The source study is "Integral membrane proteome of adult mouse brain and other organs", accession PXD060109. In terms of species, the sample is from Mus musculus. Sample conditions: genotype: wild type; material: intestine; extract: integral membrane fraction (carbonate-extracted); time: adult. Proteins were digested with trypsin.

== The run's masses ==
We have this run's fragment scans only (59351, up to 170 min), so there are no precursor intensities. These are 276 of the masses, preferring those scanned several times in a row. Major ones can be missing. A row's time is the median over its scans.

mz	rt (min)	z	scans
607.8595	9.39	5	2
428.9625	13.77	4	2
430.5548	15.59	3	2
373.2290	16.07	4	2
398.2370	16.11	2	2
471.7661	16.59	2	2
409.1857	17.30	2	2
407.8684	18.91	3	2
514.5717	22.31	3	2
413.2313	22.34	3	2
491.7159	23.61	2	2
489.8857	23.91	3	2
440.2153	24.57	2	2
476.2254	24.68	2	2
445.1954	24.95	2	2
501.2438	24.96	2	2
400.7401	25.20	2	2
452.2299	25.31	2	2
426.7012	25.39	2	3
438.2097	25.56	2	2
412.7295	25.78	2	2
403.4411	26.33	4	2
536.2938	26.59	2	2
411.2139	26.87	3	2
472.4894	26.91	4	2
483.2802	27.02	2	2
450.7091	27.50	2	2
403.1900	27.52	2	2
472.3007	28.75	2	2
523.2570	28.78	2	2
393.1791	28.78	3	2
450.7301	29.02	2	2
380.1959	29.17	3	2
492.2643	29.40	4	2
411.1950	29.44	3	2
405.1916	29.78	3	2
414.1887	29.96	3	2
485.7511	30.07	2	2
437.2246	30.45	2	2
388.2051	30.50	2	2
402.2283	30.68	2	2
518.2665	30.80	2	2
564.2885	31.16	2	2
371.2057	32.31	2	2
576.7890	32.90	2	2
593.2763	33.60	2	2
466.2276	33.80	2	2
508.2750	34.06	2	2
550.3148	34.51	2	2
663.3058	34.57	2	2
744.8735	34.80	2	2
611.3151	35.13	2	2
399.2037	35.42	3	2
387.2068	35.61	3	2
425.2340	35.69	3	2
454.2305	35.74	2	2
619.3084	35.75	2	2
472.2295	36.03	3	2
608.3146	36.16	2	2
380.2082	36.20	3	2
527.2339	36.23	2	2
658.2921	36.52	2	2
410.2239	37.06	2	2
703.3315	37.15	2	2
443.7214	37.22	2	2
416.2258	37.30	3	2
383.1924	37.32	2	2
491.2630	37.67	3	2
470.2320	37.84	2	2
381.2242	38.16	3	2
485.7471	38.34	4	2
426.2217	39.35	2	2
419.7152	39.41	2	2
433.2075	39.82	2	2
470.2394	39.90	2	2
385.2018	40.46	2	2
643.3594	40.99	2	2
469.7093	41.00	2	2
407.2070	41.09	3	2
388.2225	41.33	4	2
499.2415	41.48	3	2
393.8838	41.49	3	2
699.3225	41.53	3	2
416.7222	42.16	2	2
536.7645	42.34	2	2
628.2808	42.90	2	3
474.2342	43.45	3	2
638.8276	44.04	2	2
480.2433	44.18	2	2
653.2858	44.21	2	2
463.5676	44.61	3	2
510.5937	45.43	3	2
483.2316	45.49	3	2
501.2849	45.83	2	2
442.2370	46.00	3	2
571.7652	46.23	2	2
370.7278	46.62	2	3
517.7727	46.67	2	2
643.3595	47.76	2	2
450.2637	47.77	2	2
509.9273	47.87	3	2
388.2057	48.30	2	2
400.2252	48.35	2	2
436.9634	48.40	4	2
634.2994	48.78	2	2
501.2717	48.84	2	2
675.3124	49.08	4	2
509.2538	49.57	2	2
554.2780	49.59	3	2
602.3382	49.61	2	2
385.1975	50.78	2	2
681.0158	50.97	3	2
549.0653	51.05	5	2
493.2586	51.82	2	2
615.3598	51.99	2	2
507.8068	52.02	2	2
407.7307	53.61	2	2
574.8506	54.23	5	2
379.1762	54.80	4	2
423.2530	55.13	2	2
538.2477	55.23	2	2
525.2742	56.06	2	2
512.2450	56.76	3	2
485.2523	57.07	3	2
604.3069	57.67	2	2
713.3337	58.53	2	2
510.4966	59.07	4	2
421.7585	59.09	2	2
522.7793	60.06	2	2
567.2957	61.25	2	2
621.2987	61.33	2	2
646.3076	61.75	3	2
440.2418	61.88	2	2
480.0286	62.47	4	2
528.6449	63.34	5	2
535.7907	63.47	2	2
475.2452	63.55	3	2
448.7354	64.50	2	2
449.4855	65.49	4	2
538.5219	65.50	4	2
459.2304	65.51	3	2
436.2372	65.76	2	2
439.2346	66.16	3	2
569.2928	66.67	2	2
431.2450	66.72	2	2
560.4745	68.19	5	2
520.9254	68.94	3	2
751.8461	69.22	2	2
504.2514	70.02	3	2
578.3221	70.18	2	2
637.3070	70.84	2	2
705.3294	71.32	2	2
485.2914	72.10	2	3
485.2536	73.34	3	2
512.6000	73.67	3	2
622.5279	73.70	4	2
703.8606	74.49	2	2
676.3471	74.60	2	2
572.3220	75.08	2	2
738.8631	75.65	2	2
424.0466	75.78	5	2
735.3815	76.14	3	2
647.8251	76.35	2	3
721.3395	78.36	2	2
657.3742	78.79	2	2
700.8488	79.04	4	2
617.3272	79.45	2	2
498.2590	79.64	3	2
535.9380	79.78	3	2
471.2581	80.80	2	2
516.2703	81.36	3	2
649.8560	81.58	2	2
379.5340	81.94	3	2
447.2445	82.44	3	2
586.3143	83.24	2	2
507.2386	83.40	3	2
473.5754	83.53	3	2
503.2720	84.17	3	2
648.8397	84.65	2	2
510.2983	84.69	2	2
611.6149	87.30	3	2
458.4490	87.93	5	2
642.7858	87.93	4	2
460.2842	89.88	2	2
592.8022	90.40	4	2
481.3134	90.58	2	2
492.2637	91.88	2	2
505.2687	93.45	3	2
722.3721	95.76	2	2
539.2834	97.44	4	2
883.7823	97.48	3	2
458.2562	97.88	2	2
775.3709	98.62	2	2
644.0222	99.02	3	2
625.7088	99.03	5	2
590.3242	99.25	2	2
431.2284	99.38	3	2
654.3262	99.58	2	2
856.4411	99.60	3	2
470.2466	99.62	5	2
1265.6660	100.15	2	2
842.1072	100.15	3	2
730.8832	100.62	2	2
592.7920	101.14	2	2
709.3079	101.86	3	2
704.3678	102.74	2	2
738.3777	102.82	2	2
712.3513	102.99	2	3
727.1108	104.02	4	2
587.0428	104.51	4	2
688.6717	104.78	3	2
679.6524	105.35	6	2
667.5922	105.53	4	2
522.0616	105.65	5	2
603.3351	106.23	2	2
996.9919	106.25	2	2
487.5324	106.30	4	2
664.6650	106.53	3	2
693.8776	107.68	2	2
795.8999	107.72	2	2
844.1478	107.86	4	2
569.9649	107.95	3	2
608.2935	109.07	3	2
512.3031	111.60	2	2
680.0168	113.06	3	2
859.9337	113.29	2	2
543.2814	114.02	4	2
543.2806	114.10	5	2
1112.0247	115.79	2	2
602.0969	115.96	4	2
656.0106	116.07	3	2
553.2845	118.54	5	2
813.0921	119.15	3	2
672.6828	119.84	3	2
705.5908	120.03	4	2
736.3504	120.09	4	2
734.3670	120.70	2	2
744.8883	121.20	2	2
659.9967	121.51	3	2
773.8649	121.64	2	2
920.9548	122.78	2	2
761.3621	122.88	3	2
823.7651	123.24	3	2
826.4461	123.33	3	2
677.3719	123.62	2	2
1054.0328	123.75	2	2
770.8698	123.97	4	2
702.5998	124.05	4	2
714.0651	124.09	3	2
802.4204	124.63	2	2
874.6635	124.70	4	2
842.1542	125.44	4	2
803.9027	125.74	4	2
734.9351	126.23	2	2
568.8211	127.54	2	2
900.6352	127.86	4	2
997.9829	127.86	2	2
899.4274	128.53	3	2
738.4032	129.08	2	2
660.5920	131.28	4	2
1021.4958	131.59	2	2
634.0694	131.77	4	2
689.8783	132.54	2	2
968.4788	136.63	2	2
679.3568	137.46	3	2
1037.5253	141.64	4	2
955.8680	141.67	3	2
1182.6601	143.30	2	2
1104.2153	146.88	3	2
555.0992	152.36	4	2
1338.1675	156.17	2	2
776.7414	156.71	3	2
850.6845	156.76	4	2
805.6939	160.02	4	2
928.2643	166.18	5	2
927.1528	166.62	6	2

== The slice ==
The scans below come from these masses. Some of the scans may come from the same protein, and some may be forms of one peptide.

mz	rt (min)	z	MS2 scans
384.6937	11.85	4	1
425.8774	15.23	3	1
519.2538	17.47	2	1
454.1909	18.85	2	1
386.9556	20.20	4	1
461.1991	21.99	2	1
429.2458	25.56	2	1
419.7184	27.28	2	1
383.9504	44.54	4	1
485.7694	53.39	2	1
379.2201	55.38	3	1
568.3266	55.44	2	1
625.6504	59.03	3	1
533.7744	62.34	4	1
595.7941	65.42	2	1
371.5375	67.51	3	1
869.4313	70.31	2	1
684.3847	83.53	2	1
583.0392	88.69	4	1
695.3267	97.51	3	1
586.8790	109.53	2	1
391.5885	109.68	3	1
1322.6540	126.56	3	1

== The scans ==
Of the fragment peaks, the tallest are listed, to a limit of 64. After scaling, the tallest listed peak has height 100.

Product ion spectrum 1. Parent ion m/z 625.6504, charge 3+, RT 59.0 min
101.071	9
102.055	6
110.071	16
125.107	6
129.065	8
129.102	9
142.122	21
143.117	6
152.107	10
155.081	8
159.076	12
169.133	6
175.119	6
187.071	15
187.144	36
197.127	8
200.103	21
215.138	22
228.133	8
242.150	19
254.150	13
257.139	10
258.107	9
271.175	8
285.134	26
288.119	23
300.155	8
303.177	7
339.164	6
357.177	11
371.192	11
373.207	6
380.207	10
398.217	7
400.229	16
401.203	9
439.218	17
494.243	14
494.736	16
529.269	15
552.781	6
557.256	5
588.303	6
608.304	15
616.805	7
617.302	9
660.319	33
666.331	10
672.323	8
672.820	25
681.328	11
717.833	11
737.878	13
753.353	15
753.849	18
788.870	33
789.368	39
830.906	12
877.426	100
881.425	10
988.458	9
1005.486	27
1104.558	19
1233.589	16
Peak identities: 877.426 = y8 | 187.144 = a2 | 1005.486 = y9 | 672.820 = y12-NH3^2 | 288.119 = int. TGE | 215.138 = b2 | 1104.558 = y10 | 242.150 = int. LQ | 439.218 = y8^2 | 110.071 = imm(H) | 400.229 = y4 | 494.736 = y9-NH3^2 | 1233.589 = y11 | 529.269 = y5 | 187.071 = int. GE | 494.243 = y9-H2O^2 | 254.150 = b3-H2O | 737.878 = y13^2 | 159.076 = int. TG | 830.906 = y15^2 | 357.177 = int. QEV | 681.328 = y12^2 | 371.192 = int. ELQ | 881.425 = y16^2 | 666.331 = y6 | 258.107 = int. QE | 401.203 = b4 | 988.458 = y9-NH3 | 101.071 = imm(Q) | 617.302 = y11^2 | 129.065 = int. AG | 672.323 = y12-H2O^2 | 300.155 = int. GEL | 228.133 = int. VQ | 155.081 = int. GP | 197.127 = b2-H2O | 373.207 = a4 | 175.119 = y1 | 339.164 = int. QEV-H2O | 552.781 = y10^2 | 102.055 = imm(E)
Best candidate: LTGELQEVQPNHEAGPR (99%)
Protein: Golgi integral membrane protein 4 (Golim4, Q8BXA1)

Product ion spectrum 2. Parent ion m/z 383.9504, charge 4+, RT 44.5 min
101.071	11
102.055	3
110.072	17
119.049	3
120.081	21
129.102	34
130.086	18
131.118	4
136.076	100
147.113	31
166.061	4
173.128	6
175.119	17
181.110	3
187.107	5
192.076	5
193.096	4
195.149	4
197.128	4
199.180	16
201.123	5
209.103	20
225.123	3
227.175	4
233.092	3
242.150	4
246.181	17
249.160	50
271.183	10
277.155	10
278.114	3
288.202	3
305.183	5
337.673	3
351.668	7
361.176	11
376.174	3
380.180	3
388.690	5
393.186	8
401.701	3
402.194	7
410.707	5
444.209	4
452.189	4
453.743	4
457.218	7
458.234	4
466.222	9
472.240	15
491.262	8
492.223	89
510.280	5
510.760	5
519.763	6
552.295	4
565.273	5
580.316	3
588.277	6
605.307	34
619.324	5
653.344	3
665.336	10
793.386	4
Peak identities: 129.102 = y1-H2O | 147.113 = y1 | 209.103 = b2 | 130.086 = y1-NH3 | 246.181 = y2 | 110.072 = imm(H) | 472.240 = y4-NH3 | 101.071 = imm(Q) | 466.222 = b8^2 | 393.186 = b7-H2O^2 | 402.194 = b7^2 | 457.218 = b8-H2O^2 | 351.668 = b6^2 | 565.273 = b5 | 452.189 = b4 | 181.110 = y3^2
Best candidate: AHQDIHTQLQDVK (99%)
Protein: Golgi integral membrane protein 4 (Golim4, Q8BXA1)

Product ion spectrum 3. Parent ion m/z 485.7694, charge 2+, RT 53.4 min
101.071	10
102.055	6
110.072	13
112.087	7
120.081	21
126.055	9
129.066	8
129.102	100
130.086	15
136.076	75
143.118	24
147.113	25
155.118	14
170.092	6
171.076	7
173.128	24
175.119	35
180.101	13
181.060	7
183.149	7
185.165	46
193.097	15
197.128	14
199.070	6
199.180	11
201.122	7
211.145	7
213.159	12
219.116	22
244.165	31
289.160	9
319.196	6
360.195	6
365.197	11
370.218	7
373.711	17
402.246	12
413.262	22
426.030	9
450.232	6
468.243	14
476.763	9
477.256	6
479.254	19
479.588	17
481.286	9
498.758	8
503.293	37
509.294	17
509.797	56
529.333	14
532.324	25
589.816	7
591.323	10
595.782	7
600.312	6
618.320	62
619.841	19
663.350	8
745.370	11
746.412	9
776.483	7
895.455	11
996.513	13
Peak identities: 618.320 = y5 | 503.293 = y4 | 175.119 = y1 | 373.711 = y6^2 | 468.243 = b4 | 197.128 = a2 | 402.246 = y3 | 365.197 = y6-NH3^2 | 101.071 = imm(Q) | 476.763 = precursor-H2O^2 | 289.160 = y2 | 746.412 = y6 | 112.087 = imm(R-NH3) | 477.256 = precursor-NH3^2 | 450.232 = b4-H2O | 600.312 = y5-H2O
Best candidate: [Gln->pyro-Glu]-QLKDTLNR (99%)
Protein: Golgi integral membrane protein 4 (Golim4, Q8BXA1)

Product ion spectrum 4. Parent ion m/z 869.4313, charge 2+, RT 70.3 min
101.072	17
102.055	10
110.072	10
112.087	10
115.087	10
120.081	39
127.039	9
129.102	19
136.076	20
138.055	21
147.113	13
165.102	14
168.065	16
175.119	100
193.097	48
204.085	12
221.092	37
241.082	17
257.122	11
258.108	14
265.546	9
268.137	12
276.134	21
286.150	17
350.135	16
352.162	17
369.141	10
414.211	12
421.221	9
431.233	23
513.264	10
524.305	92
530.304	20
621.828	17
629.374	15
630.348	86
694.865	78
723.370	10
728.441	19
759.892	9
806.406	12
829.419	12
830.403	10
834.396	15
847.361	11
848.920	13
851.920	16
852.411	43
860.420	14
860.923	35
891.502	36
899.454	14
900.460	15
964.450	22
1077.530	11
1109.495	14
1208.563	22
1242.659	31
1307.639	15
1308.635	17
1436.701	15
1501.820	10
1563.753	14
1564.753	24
Peak identities: 175.119 = y1 | 524.305 = y9^2 | 630.348 = y11^2 | 694.865 = y12^2 | 193.097 = a2 | 221.092 = b2 | 891.502 = y8 | 860.923 = precursor-NH3^2 | 1242.659 = y11-NH3 | 1564.753 = b14+i | 431.233 = y4 | 1208.563 = b10 | 530.304 = y5 | 136.076 = imm(Y) | 728.441 = y7 | 286.150 = y2-NH3 | 101.072 = imm(Q) | 1308.635 = b11+i | 621.828 = y11-NH3^2 | 350.135 = b3 | 629.374 = y6 | 1307.639 = b11 | 1109.495 = b9 | 1563.753 = b14 | 860.420 = precursor-H2O^2 | 414.211 = y4-NH3 | 257.122 = int. GAQ | 847.361 = b7 | 112.087 = imm(R-NH3) | 102.055 = imm(E)
Best candidate: GYEEPDRYVVVGAQR (99%)
Protein: Transferrin receptor protein 1 (Tfrc, Q62351)

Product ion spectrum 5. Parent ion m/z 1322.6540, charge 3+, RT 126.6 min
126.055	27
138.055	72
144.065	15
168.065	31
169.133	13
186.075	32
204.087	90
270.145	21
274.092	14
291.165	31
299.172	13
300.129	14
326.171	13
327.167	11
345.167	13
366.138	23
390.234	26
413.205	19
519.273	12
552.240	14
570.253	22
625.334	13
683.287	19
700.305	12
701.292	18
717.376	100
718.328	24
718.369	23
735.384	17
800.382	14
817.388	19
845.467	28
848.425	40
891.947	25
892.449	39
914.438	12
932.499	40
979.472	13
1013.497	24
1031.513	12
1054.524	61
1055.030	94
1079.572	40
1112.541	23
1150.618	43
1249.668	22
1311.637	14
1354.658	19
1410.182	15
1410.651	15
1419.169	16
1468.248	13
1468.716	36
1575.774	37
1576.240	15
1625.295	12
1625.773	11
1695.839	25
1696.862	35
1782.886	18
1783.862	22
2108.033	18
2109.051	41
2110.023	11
Peak identities: 717.376 = y7 | 1055.030 = y20^2+i | 1054.524 = y20^2 | 1150.618 = y11 | 2109.051 = y20+i | 1079.572 = y10 | 932.499 = y9 | 848.425 = y16^2 | 892.449 = y17^2+i | 291.165 = y3 | 845.467 = y8 | 390.234 = y4 | 891.947 = y17^2 | 1695.839 = y16 | 718.328 = b7 | 1013.497 = b10-H2O | 1249.668 = y12 | 570.253 = b6-NH3 | 270.145 = b3-H2O | 413.205 = int. PVES | 817.388 = b8 | 1354.658 = y26^2 | 701.292 = b7-NH3 | 2108.033 = y20 | 1782.886 = y17 | 735.384 = y14^2 | 1410.182 = y27-NH3^2 | 300.129 = int. GQN | 299.172 = int. IGQ | 1468.248 = y28^2 | 625.334 = y12^2 | 326.171 = int. LDP | 1625.295 = b31^2 | 700.305 = b7-H2O | 519.273 = y5 | 1031.513 = b10 | 327.167 = b4-H2O
Best candidate: SSIGQNMVTIVQSNGNLDPVESPEGYVAFSKPTEVSGK (90%)
Protein: Transferrin receptor protein 1 (Tfrc, Q62351)

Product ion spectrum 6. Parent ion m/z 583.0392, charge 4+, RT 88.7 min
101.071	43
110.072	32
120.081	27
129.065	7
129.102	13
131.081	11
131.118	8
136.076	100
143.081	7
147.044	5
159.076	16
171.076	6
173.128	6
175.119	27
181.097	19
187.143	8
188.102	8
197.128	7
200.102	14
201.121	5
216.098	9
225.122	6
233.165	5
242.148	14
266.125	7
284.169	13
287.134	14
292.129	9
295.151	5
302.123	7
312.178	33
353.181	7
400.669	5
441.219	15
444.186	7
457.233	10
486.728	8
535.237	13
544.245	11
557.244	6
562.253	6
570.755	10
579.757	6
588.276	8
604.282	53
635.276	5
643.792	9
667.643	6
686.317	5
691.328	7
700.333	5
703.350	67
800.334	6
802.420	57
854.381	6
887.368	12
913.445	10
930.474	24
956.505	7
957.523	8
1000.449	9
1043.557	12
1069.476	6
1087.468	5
Peak identities: 136.076 = imm(Y) | 703.350 = y5 | 802.420 = y6 | 604.282 = y4 | 101.071 = imm(Q) | 312.178 = y2 | 110.072 = imm(H) | 175.119 = y1 | 930.474 = y7 | 159.076 = int. SA | 441.219 = y3 | 242.148 = int. QL | 200.102 = int. AQ | 287.134 = int. SAQ | 535.237 = b9-H2O^2 | 1043.557 = y8 | 887.368 = b7 | 131.081 = int. SA-CO | 544.245 = b9^2 | 570.755 = b10-H2O^2 | 457.233 = y7-NH3^2 | 913.445 = y7-NH3 | 1000.449 = b8 | 292.129 = b2 | 643.792 = b11^2 | 266.125 = int. QH | 691.328 = b12-H2O^2 | 444.186 = b7^2 | 579.757 = b10^2 | 1069.476 = b9-H2O | 800.334 = b6 | 557.244 = b4 | 173.128 = int. SL-CO | 1087.468 = b9 | 686.317 = y5-NH3 | 700.333 = b12^2 | 201.121 = int. SL | 400.669 = b6^2 | 635.276 = b11-NH3^2 | 295.151 = y2-NH3
Best candidate: YQQHQDSLSAQLQVVYEHR (99%)
Protein: Golgi integral membrane protein 4 (Golim4, Q8BXA1)

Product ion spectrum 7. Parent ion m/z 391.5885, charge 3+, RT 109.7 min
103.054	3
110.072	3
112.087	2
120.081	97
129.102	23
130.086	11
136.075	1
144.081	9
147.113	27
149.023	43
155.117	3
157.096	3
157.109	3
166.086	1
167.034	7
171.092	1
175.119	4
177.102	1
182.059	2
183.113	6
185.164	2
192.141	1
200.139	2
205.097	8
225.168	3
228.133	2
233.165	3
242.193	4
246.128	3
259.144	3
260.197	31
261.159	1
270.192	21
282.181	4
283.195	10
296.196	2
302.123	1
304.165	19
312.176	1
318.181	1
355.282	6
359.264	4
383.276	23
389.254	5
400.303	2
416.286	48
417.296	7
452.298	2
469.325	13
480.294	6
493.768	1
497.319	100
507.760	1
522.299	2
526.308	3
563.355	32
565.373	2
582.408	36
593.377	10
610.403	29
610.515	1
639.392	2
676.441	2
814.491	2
Peak identities: 497.319 = b4 | 120.081 = imm(F) | 416.286 = y4 | 582.408 = a5 | 563.355 = y5 | 260.197 = y2 | 610.403 = b5 | 147.113 = y1 | 129.102 = y1-H2O | 383.276 = b3 | 270.192 = b2 | 304.165 = int. FGV | 469.325 = a4 | 130.086 = y1-NH3 | 593.377 = b5-NH3 | 205.097 = int. FG | 355.282 = a3 | 480.294 = b4-NH3 | 359.264 = y3 | 282.181 = y5^2 | 233.165 = int. IF-CO | 157.096 = int. GV | 676.441 = y6 | 200.139 = int. LN-CO | 228.133 = int. LN | 112.087 = imm(R-NH3) | 814.491 = b7 | 318.181 = int. IFG | 177.102 = int. FG-CO | 261.159 = int. IF | 192.141 = b3^2
Best candidate: RILNIFGVIK (99%)
Protein: Transferrin receptor protein 1 (Tfrc, Q62351)

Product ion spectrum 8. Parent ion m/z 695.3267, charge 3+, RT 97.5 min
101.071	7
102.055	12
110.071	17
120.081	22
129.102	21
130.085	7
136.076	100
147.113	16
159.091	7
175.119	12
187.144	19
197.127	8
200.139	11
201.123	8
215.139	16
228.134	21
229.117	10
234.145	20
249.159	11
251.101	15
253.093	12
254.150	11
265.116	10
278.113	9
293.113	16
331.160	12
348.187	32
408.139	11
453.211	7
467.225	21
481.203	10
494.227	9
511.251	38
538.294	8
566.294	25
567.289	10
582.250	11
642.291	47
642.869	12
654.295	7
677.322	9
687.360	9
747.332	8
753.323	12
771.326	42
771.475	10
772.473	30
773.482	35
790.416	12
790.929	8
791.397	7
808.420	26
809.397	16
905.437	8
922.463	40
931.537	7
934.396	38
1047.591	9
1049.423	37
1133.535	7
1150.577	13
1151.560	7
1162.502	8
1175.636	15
Peak identities: 136.076 = imm(Y) | 642.291 = y5 | 771.326 = y6 | 922.463 = b8 | 511.251 = y4 | 934.396 = y7 | 1049.423 = y8 | 348.187 = y3 | 808.420 = b7 | 566.294 = b5 | 129.102 = y1-H2O | 228.134 = int. LN | 467.225 = b4 | 234.145 = y2 | 187.144 = a2 | 110.071 = imm(H) | 293.113 = int. YE | 147.113 = y1 | 215.139 = b2 | 1150.577 = b10 | 331.160 = y3-NH3 | 253.093 = int. HD | 102.055 = imm(E) | 790.416 = b7-H2O | 753.323 = y6-H2O | 200.139 = int. LN-CO | 408.139 = int. DYE | 265.116 = int. YE-CO | 229.117 = int. VE | 481.203 = int. HDVE | 278.113 = int. YN | 677.322 = b6-H2O | 494.227 = y4-NH3 | 201.123 = int. VE-CO | 905.437 = b8-NH3 | 197.127 = b2-H2O | 1162.502 = y9 | 538.294 = a5 | 453.211 = int. THDV | 130.085 = y1-NH3
Best candidate: LTHDVELNLDYEMYNSK (99%)
Protein: Transferrin receptor protein 1 (Tfrc, Q62351)

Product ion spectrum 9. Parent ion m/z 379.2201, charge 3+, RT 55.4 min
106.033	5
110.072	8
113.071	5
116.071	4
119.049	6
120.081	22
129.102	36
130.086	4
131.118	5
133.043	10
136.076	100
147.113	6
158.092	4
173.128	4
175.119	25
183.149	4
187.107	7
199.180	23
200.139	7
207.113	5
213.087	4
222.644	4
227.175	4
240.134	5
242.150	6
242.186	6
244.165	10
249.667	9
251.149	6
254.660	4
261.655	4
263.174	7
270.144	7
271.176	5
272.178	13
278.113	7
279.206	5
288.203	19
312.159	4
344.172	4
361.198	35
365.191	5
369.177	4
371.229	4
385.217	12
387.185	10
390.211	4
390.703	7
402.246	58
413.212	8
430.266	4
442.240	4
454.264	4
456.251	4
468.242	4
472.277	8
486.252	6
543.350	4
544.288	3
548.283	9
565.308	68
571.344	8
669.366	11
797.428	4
Peak identities: 136.076 = imm(Y) | 565.308 = y4 | 402.246 = y3 | 175.119 = y1 | 288.203 = y2 | 385.217 = y3-NH3 | 548.283 = y4-NH3 | 571.344 = b5 | 472.277 = b4 | 278.113 = int. YN | 242.186 = b2 | 271.176 = y2-NH3 | 158.092 = y1-NH3 | 454.264 = b4-H2O | 371.229 = b3 | 543.350 = a5
Best candidate: LKETVYNLR (98%)
Protein: Golgi integral membrane protein 4 (Golim4, Q8BXA1)

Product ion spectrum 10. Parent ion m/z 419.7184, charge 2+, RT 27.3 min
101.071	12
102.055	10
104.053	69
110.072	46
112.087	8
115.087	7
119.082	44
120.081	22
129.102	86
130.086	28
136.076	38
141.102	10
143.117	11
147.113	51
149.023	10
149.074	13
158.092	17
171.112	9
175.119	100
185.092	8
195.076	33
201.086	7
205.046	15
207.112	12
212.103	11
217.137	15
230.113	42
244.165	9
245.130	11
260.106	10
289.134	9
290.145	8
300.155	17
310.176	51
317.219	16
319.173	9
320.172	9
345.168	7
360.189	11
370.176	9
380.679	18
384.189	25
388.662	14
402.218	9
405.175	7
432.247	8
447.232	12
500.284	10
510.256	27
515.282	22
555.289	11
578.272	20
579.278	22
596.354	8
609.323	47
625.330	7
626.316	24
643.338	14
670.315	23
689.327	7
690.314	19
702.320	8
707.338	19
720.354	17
Peak identities: 129.102 = y1-H2O | 310.176 = y2 | 147.113 = y1 | 609.323 = y5 | 230.113 = b2 | 136.076 = imm(Y) | 130.086 = y1-NH3 | 510.256 = y4 | 300.155 = int. VAE | 720.354 = y6-NH3 | 101.071 = imm(Q) | 360.189 = y6-H2O^2 | 212.103 = b2-H2O | 102.055 = imm(E)
Best candidate: TQVAEYK (99%)
Protein: Golgi integral membrane protein 4 (Golim4, Q8BXA1)

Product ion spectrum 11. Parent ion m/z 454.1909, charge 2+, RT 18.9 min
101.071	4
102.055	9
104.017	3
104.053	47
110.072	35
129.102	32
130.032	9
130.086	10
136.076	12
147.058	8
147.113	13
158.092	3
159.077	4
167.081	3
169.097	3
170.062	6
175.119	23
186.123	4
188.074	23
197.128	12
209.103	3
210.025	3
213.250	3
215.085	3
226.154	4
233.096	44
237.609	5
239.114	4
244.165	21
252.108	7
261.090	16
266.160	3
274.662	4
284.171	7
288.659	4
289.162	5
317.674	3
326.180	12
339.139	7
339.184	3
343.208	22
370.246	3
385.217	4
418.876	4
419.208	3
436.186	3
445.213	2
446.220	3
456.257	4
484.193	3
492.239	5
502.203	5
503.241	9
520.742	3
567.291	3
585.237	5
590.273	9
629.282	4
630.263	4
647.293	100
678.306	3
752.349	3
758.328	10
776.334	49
Peak identities: 647.293 = y6 | 776.334 = y7 | 104.053 = imm(M) | 233.096 = a2 | 175.119 = y1 | 343.208 = y3 | 261.090 = b2 | 326.180 = y3-NH3 | 758.328 = y7-H2O | 590.273 = y5 | 503.241 = y4 | 102.055 = imm(E) | 629.282 = y6-H2O | 630.263 = y6-NH3 | 158.092 = y1-NH3 | 169.097 = int. PA
Best candidate: MEGSC[Carbamidomethyl]PAR (99%)
Protein: Transferrin receptor protein 1 (Tfrc, Q62351)

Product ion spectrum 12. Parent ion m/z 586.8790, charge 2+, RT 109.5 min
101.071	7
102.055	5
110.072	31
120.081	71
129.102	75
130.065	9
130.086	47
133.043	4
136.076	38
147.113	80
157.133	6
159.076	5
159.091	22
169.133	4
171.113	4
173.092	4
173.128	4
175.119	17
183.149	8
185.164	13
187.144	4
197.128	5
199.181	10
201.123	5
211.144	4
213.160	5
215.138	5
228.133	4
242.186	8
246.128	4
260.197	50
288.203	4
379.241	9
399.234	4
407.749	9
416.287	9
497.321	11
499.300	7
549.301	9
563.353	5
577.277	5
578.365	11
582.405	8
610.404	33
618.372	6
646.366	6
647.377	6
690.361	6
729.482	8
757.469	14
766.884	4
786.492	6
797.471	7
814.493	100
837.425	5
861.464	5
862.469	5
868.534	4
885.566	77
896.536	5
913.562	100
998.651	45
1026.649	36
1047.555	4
The same neutral mass as scan 7, in a different charge state and at about the same time. The peaks in common include scan 7's b4, b5, b7, y1, y2, y4 and y5.
Peak identities: 814.493 = b7 | 913.562 = b8 | 147.113 = y1 | 885.566 = a8 | 129.102 = y1-H2O | 120.081 = imm(F) | 260.197 = y2 | 130.086 = y1-NH3 | 998.651 = a9 | 1026.649 = b9 | 610.404 = b5 | 757.469 = b6 | 185.164 = int. VI-CO | 578.365 = precursor-NH3^2 | 497.321 = b4 | 416.287 = y4 | 379.241 = b6^2 | 407.749 = b7^2 | 242.186 = y2-H2O | 582.405 = a5 | 729.482 = a6 | 797.471 = b7-NH3 | 896.536 = b8-NH3 | 213.160 = int. VI | 563.353 = y5 | 399.234 = b7-NH3^2 | 228.133 = int. LN
Best candidate: RILNIFGVIK (99%)
Protein: Transferrin receptor protein 1 (Tfrc, Q62351)

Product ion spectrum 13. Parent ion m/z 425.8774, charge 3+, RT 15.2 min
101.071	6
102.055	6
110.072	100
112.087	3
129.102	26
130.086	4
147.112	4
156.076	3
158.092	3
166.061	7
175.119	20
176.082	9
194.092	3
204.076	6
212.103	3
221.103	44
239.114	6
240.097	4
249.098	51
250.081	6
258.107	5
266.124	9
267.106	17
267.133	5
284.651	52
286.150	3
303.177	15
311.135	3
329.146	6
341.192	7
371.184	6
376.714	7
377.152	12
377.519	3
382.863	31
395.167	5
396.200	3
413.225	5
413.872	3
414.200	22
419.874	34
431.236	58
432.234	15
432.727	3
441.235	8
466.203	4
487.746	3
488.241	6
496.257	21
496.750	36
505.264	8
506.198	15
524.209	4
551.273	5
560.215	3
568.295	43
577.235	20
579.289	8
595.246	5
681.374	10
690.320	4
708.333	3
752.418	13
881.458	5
Peak identities: 110.072 = imm(H) | 431.236 = y3 | 284.651 = y4^2 | 249.098 = b2-H2O | 568.295 = y4 | 496.750 = y8-NH3^2 | 419.874 = precursor-H2O^3 | 382.863 = y9^3 | 496.257 = y8-H2O^2 | 577.235 = b5-H2O | 175.119 = y1 | 267.106 = b2 | 303.177 = y2 | 506.198 = b4-H2O | 752.418 = y6 | 377.152 = b3-H2O | 681.374 = y5 | 266.124 = int. HQ | 505.264 = y8^2 | 441.235 = y7^2 | 376.714 = y6^2 | 341.192 = y5^2 | 101.071 = imm(Q) | 329.146 = int. QEA | 239.114 = a2 | 102.055 = a1 | 413.225 = y3-H2O | 551.273 = y4-NH3 | 395.167 = b3 | 595.246 = b5 | 881.458 = y7 | 258.107 = int. QE | 240.097 = int. QE-H2O | 466.203 = int. HQEA | 524.209 = b4 | 690.320 = b6-H2O | 311.135 = int. QEA-H2O | 286.150 = y2-NH3 | 158.092 = y1-NH3 | 708.333 = b6 | 112.087 = imm(R-NH3)
Best candidate: EHQEALHQQR (99%)
Protein: Golgi integral membrane protein 4 (Golim4, Q8BXA1)

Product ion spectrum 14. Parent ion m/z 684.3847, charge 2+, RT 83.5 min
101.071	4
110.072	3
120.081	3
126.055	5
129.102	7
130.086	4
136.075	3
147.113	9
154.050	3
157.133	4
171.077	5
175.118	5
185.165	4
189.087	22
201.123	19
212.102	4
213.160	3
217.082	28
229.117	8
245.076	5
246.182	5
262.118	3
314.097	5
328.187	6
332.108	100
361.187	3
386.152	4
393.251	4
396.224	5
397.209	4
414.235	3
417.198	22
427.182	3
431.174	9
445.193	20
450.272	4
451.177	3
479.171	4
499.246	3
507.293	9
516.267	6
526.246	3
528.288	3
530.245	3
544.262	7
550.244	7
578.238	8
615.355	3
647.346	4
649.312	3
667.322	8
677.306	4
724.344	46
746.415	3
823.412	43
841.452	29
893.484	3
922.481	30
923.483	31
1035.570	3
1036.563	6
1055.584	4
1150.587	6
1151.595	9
Peak identities: 841.452 = y7 | 396.224 = b4-H2O | 175.118 = y1 | 1055.584 = y9 | 157.133 = a2 | 101.071 = imm(Q) | 397.209 = b4-NH3 | 615.355 = y5 | 414.235 = b4
Best candidate: AIQTLPEALQQR (90%)
Protein: Carbohydrate sulfotransferase 4 (Chst4, Q9R1I1)

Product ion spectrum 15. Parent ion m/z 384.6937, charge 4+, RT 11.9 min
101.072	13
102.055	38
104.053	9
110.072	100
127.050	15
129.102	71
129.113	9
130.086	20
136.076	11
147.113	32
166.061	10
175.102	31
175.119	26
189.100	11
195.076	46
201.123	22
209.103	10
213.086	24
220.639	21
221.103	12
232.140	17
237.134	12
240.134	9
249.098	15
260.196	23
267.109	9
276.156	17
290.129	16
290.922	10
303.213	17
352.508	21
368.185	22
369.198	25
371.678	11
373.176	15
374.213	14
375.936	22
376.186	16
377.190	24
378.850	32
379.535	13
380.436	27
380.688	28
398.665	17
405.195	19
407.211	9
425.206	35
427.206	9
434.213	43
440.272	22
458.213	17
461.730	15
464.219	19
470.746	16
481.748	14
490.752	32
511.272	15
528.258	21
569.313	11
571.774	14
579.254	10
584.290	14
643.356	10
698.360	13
Peak identities: 110.072 = imm(H) | 129.102 = y1-H2O | 102.055 = imm(E) | 147.113 = y1 | 380.688 = precursor-NH3^4+i | 380.436 = precursor-NH3^4 | 377.190 = b3-NH3 | 440.272 = y3 | 528.258 = y8^2 | 352.508 = y8^3 | 220.639 = y3^2 | 130.086 = y1-NH3 | 405.195 = y6-H2O^2 | 464.219 = b4-NH3 | 303.213 = y2 | 276.156 = y4-H2O^2 | 470.746 = y7^2 | 290.129 = b5-NH3^2 | 571.774 = y9^2 | 698.360 = y5 | 101.072 = imm(Q) | 189.100 = b3-NH3^2 | 569.313 = y4 | 579.254 = b5-NH3 | 240.134 = b2-NH3 | 129.113 = imm(R) | 427.206 = y10^3
Best candidate: KQHSDLEEEHRK (99%)
Protein: Golgi integral membrane protein 4 (Golim4, Q8BXA1)

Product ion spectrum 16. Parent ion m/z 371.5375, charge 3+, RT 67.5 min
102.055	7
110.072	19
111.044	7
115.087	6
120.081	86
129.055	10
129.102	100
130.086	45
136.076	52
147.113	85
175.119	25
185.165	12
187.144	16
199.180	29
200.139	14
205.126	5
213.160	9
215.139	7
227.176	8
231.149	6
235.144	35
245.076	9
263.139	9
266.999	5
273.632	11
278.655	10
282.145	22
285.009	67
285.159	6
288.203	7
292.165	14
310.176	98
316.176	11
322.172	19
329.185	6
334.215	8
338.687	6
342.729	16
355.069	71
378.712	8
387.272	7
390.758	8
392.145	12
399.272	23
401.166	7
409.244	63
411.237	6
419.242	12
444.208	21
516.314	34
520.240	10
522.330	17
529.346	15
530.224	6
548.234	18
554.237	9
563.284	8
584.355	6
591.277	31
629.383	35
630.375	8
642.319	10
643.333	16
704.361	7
Peak identities: 129.102 = y1-H2O | 310.176 = y2 | 120.081 = imm(F) | 147.113 = y1 | 409.244 = y3 | 136.076 = imm(Y) | 130.086 = y1-NH3 | 591.277 = b5 | 444.208 = b4 | 522.330 = y4 | 200.139 = b2 | 292.165 = y2-H2O | 392.145 = int. EDF | 520.240 = int. KEDF | 563.284 = a5 | 102.055 = imm(E) | 704.361 = b6 | 329.185 = b3 | 205.126 = y3^2
Best candidate: AKEDFLVYK (99%)
Protein: Golgi integral membrane protein 4 (Golim4, Q8BXA1)

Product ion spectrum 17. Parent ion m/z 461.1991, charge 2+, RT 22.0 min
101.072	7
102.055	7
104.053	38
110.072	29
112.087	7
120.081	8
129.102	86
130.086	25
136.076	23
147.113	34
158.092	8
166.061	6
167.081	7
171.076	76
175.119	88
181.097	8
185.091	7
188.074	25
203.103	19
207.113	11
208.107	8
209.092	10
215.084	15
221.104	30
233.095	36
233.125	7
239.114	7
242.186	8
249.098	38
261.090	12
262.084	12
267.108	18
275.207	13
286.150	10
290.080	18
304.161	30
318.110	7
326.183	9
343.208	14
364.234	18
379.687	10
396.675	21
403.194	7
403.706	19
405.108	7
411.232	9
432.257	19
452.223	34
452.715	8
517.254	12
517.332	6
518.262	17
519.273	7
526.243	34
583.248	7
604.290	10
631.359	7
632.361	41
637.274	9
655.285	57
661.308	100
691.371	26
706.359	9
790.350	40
Compared with scan 11, this peptide measures about 14.02 Da heavier. The peaks in common include scan 11's b2, y1 and y3. Shifted by that mass: scan 11's y4 to 517.254, y5 to 604.290, y6 to 661.308, y7 to 790.350.
Peak identities: 661.308 = y6 | 175.119 = y1 | 790.350 = y7 | 104.053 = imm(M) | 233.095 = a2 | 343.208 = y3 | 517.254 = y4 | 261.090 = b2 | 604.290 = y5 | 326.183 = y3-NH3 | 158.092 = y1-NH3 | 102.055 = imm(E) | 318.110 = b3 | 112.087 = imm(R-NH3)
Best candidate: MEGSC[Propionamide]PAR (90%)
Protein: Transferrin receptor protein 1 (Tfrc, Q62351)

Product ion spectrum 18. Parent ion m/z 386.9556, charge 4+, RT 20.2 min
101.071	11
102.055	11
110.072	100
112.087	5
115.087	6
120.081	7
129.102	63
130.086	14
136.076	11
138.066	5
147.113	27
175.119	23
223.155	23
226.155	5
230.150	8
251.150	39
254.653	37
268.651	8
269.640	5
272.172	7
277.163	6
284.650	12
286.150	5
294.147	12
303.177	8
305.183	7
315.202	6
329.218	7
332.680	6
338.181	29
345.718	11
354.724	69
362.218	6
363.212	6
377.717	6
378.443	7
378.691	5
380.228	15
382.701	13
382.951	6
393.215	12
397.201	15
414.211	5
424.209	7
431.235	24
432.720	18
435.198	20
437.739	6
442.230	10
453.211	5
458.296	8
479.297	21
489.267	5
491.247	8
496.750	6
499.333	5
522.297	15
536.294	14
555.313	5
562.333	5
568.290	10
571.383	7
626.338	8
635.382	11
Compared with scan 13, this peptide measures about 269.18 Da heavier. Recurring here: that scan's y1, y2, y3, y4 and y4^2. Shifted by that mass: that scan's b2 to 536.294 (b4 here).
Peak identities: 110.072 = imm(H) | 431.235 = y3 | 175.119 = y1 | 432.720 = b7^2 | 397.201 = b6^2 | 536.294 = b4 | 382.701 = precursor-NH3^4 | 284.650 = y4^2 | 101.071 = imm(Q) | 102.055 = imm(E) | 442.230 = int. QEAL | 568.290 = y4 | 303.177 = y2 | 268.651 = b4^2 | 424.209 = b7-NH3^2 | 332.680 = b5^2 | 496.750 = y8-NH3^2 | 382.951 = precursor-NH3^4+i | 489.267 = b8^2 | 414.211 = y3-NH3 | 112.087 = imm(R-NH3) | 286.150 = y2-NH3
Best candidate: LREHQEALHQQR (99%)
Protein: Golgi integral membrane protein 4 (Golim4, Q8BXA1)

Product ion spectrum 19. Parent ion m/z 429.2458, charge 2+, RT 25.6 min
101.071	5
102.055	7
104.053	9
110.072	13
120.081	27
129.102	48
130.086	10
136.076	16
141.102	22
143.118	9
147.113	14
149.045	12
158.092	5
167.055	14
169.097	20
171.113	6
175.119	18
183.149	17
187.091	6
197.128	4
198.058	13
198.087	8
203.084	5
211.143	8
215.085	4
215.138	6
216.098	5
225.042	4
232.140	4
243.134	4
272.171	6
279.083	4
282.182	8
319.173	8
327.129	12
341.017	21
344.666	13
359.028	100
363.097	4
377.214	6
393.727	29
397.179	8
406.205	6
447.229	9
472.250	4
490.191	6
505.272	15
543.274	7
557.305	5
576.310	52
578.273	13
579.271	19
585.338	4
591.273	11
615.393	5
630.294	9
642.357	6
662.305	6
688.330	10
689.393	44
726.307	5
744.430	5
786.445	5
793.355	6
Peak identities: 576.310 = y5 | 689.393 = y6 | 393.727 = y7^2 | 141.102 = a2 | 169.097 = b2 | 175.119 = y1 | 505.272 = y4 | 282.182 = b3 | 377.214 = y3 | 158.092 = y1-NH3 | 786.445 = y7 | 101.071 = imm(Q)
Best candidate: APLAQTTR (99%)
Protein: Carbohydrate sulfotransferase 4 (Chst4, Q9R1I1)

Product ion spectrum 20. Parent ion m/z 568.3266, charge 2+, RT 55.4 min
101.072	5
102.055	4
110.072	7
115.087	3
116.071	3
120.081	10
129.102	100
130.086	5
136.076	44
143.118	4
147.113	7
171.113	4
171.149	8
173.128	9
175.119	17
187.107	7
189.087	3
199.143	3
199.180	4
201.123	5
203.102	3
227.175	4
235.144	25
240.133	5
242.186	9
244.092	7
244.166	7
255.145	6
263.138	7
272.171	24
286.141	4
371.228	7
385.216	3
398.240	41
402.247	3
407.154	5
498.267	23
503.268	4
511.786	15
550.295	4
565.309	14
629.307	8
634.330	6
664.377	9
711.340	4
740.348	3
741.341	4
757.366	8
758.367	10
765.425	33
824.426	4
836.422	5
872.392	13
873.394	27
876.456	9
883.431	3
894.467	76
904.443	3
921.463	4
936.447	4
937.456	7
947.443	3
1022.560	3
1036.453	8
The same neutral mass as scan 9, in a different charge state and at about the same time. Shared peaks include that scan's b2, b3, y1, y3 and y4.
Peak identities: 894.467 = y7 | 136.076 = imm(Y) | 765.425 = y6 | 175.119 = y1 | 511.786 = y8^2 | 565.309 = y4 | 664.377 = y5 | 242.186 = b2 | 876.456 = y7-H2O | 371.228 = b3 | 102.055 = imm(E) | 503.268 = y8-NH3^2 | 1022.560 = y8 | 402.247 = y3 | 385.216 = y3-NH3
Best candidate: LKETVYNLR (99%)
Protein: Golgi integral membrane protein 4 (Golim4, Q8BXA1)

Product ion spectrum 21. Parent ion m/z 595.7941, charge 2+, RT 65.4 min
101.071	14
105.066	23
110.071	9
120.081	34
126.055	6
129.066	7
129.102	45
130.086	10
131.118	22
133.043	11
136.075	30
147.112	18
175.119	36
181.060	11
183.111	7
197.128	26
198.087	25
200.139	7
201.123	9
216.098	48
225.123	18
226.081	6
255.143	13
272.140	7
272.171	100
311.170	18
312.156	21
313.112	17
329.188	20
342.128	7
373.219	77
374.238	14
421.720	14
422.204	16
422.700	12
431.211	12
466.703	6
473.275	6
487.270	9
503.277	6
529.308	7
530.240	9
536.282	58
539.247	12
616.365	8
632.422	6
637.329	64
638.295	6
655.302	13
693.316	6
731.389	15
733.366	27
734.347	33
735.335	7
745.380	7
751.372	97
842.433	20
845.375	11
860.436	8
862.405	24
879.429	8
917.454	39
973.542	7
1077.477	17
Peak identities: 272.171 = y2 | 751.372 = y6 | 373.219 = y3 | 637.329 = y5 | 536.282 = y4 | 216.098 = int. NT | 175.119 = y1 | 734.347 = y6-NH3 | 136.075 = imm(Y) | 733.366 = y6-H2O | 198.087 = int. Q[Ammonia-loss]N-CO | 862.405 = y7 | 312.156 = b3-NH3 | 225.123 = b2-NH3 | 311.170 = b3-H2O | 313.112 = int. SQ[Ammonia-loss]N | 422.204 = b4-H2O | 101.071 = a1 | 655.302 = b6 | 255.143 = y2-NH3 | 422.700 = y7-H2O^2 | 845.375 = y7-NH3 | 201.123 = int. LS | 183.111 = int. LS-H2O | 226.081 = int. Q[Ammonia-loss]N
Best candidate: QLSQ[Ammonia-loss]NTYTPR (70%) or something unlisted (30%)
Protein: Transferrin receptor protein 1 (Tfrc, Q62351), if the peptide is right

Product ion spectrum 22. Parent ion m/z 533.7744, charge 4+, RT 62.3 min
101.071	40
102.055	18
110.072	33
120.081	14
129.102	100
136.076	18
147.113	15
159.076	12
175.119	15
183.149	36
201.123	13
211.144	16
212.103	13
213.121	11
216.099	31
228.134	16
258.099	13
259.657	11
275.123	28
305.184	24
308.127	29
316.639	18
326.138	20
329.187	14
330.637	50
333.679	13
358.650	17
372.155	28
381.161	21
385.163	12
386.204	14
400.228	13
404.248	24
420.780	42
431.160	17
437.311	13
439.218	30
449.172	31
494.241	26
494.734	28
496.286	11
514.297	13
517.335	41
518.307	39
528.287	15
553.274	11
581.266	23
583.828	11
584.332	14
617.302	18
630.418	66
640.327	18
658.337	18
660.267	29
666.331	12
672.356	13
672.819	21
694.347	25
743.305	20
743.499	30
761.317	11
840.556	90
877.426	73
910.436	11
Relative to scan 1, this peptide measures about 257.14 Da heavier. Shared peaks include that scan's y1, y4, y6, y8, y8^2 and y11^2. Shifted by that mass: that scan's b4 to 658.337 (b6 here).
Peak identities: 877.426 = y8 | 101.071 = imm(Q) | 110.072 = imm(H) | 439.218 = y8^2 | 494.734 = y9-NH3^2 | 494.241 = y9-H2O^2 | 672.819 = y12-NH3^2 | 617.302 = y11^2 | 102.055 = a1 | 658.337 = b6 | 640.327 = b6-H2O | 175.119 = y1 | 329.187 = y3 | 400.228 = y4 | 666.331 = y6
Best candidate: EKLTGELQEVQPNHEAGPR (90%)
Protein: Golgi integral membrane protein 4 (Golim4, Q8BXA1)

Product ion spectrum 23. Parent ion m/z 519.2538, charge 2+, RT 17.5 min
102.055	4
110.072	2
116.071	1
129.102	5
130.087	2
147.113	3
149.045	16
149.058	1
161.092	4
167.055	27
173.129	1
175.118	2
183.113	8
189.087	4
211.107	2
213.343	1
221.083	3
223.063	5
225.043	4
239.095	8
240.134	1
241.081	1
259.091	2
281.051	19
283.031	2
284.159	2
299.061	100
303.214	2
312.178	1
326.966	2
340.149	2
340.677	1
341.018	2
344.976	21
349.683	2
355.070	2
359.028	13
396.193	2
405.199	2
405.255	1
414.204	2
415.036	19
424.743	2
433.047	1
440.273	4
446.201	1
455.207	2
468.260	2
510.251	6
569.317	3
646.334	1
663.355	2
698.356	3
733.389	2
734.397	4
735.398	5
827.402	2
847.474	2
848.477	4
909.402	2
Peak identities: 183.113 = a2 | 510.251 = precursor-H2O^2 | 129.102 = y1-H2O | 440.273 = y3 | 102.055 = imm(E) | 569.317 = y4 | 147.113 = y1 | 698.356 = y5 | 211.107 = b2 | 405.199 = y6-H2O^2 | 414.204 = y6^2 | 340.149 = b3 | 303.214 = y2 | 349.683 = y5^2 | 110.072 = imm(H) | 827.402 = y6 | 130.087 = y1-NH3 | 340.677 = y5-H2O^2 | 446.201 = b7^2
Best candidate: [Gln->pyro-Glu]-QVEEEHRK (90%)
Protein: Golgi integral membrane protein 4 (Golim4, Q8BXA1)

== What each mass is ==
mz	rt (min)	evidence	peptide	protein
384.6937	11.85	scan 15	KQHSDLEEEHRK	Golim4
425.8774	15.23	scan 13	EHQEALHQQR	Golim4
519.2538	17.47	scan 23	[Gln->pyro-Glu]-QVEEEHRK	Golim4
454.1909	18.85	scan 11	MEGSC[Carbamidomethyl]PAR	Tfrc
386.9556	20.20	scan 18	LREHQEALHQQR	Golim4
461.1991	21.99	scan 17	MEGSC[Propionamide]PAR	Tfrc
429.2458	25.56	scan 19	APLAQTTR	Chst4
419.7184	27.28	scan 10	TQVAEYK	Golim4
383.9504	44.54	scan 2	AHQDIHTQLQDVK	Golim4
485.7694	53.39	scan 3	[Gln->pyro-Glu]-QLKDTLNR	Golim4
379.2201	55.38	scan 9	LKETVYNLR	Golim4
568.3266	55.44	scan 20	LKETVYNLR	Golim4
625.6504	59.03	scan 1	LTGELQEVQPNHEAGPR	Golim4
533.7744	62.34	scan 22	EKLTGELQEVQPNHEAGPR	Golim4
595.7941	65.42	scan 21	QLSQ[Ammonia-loss]NTYTPR (uncertain)	Tfrc, if the peptide is right
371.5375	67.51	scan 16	AKEDFLVYK	Golim4
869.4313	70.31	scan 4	GYEEPDRYVVVGAQR	Tfrc
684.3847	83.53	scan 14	AIQTLPEALQQR	Chst4
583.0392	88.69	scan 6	YQQHQDSLSAQLQVVYEHR	Golim4
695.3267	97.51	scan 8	LTHDVELNLDYEMYNSK	Tfrc
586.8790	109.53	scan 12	RILNIFGVIK	Tfrc
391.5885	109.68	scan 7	RILNIFGVIK	Tfrc
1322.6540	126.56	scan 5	SSIGQNMVTIVQSNGNLDPVESPEGYVAFSKPTEVSGK	Tfrc

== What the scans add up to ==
- Scans 1, 2, 3, 6, 9, 10, 13, 15, 16, 18, 20, 22 and 23: 12 peptides of Golgi integral membrane protein 4 (Golim4, Q8BXA1). These scans cover residues 50-68, 85-93, 130-141, 171-179, 188-215, 246-264, 298-305 and 390-401 of its 655 residues.
- Scans 4, 5, 7, 8, 11, 12 and 17: 5 peptides of Transferrin receptor protein 1 (Tfrc, Q62351). These scans cover residues 196-233, 351-358, 387-411 and 604-620 of its 763 residues. Scan 21 may belong here too.
- Scans 14 and 19: 2 peptides of Carbohydrate sulfotransferase 4 (Chst4, Q9R1I1). These scans cover residues 258-269 and 281-288 of its 388 residues.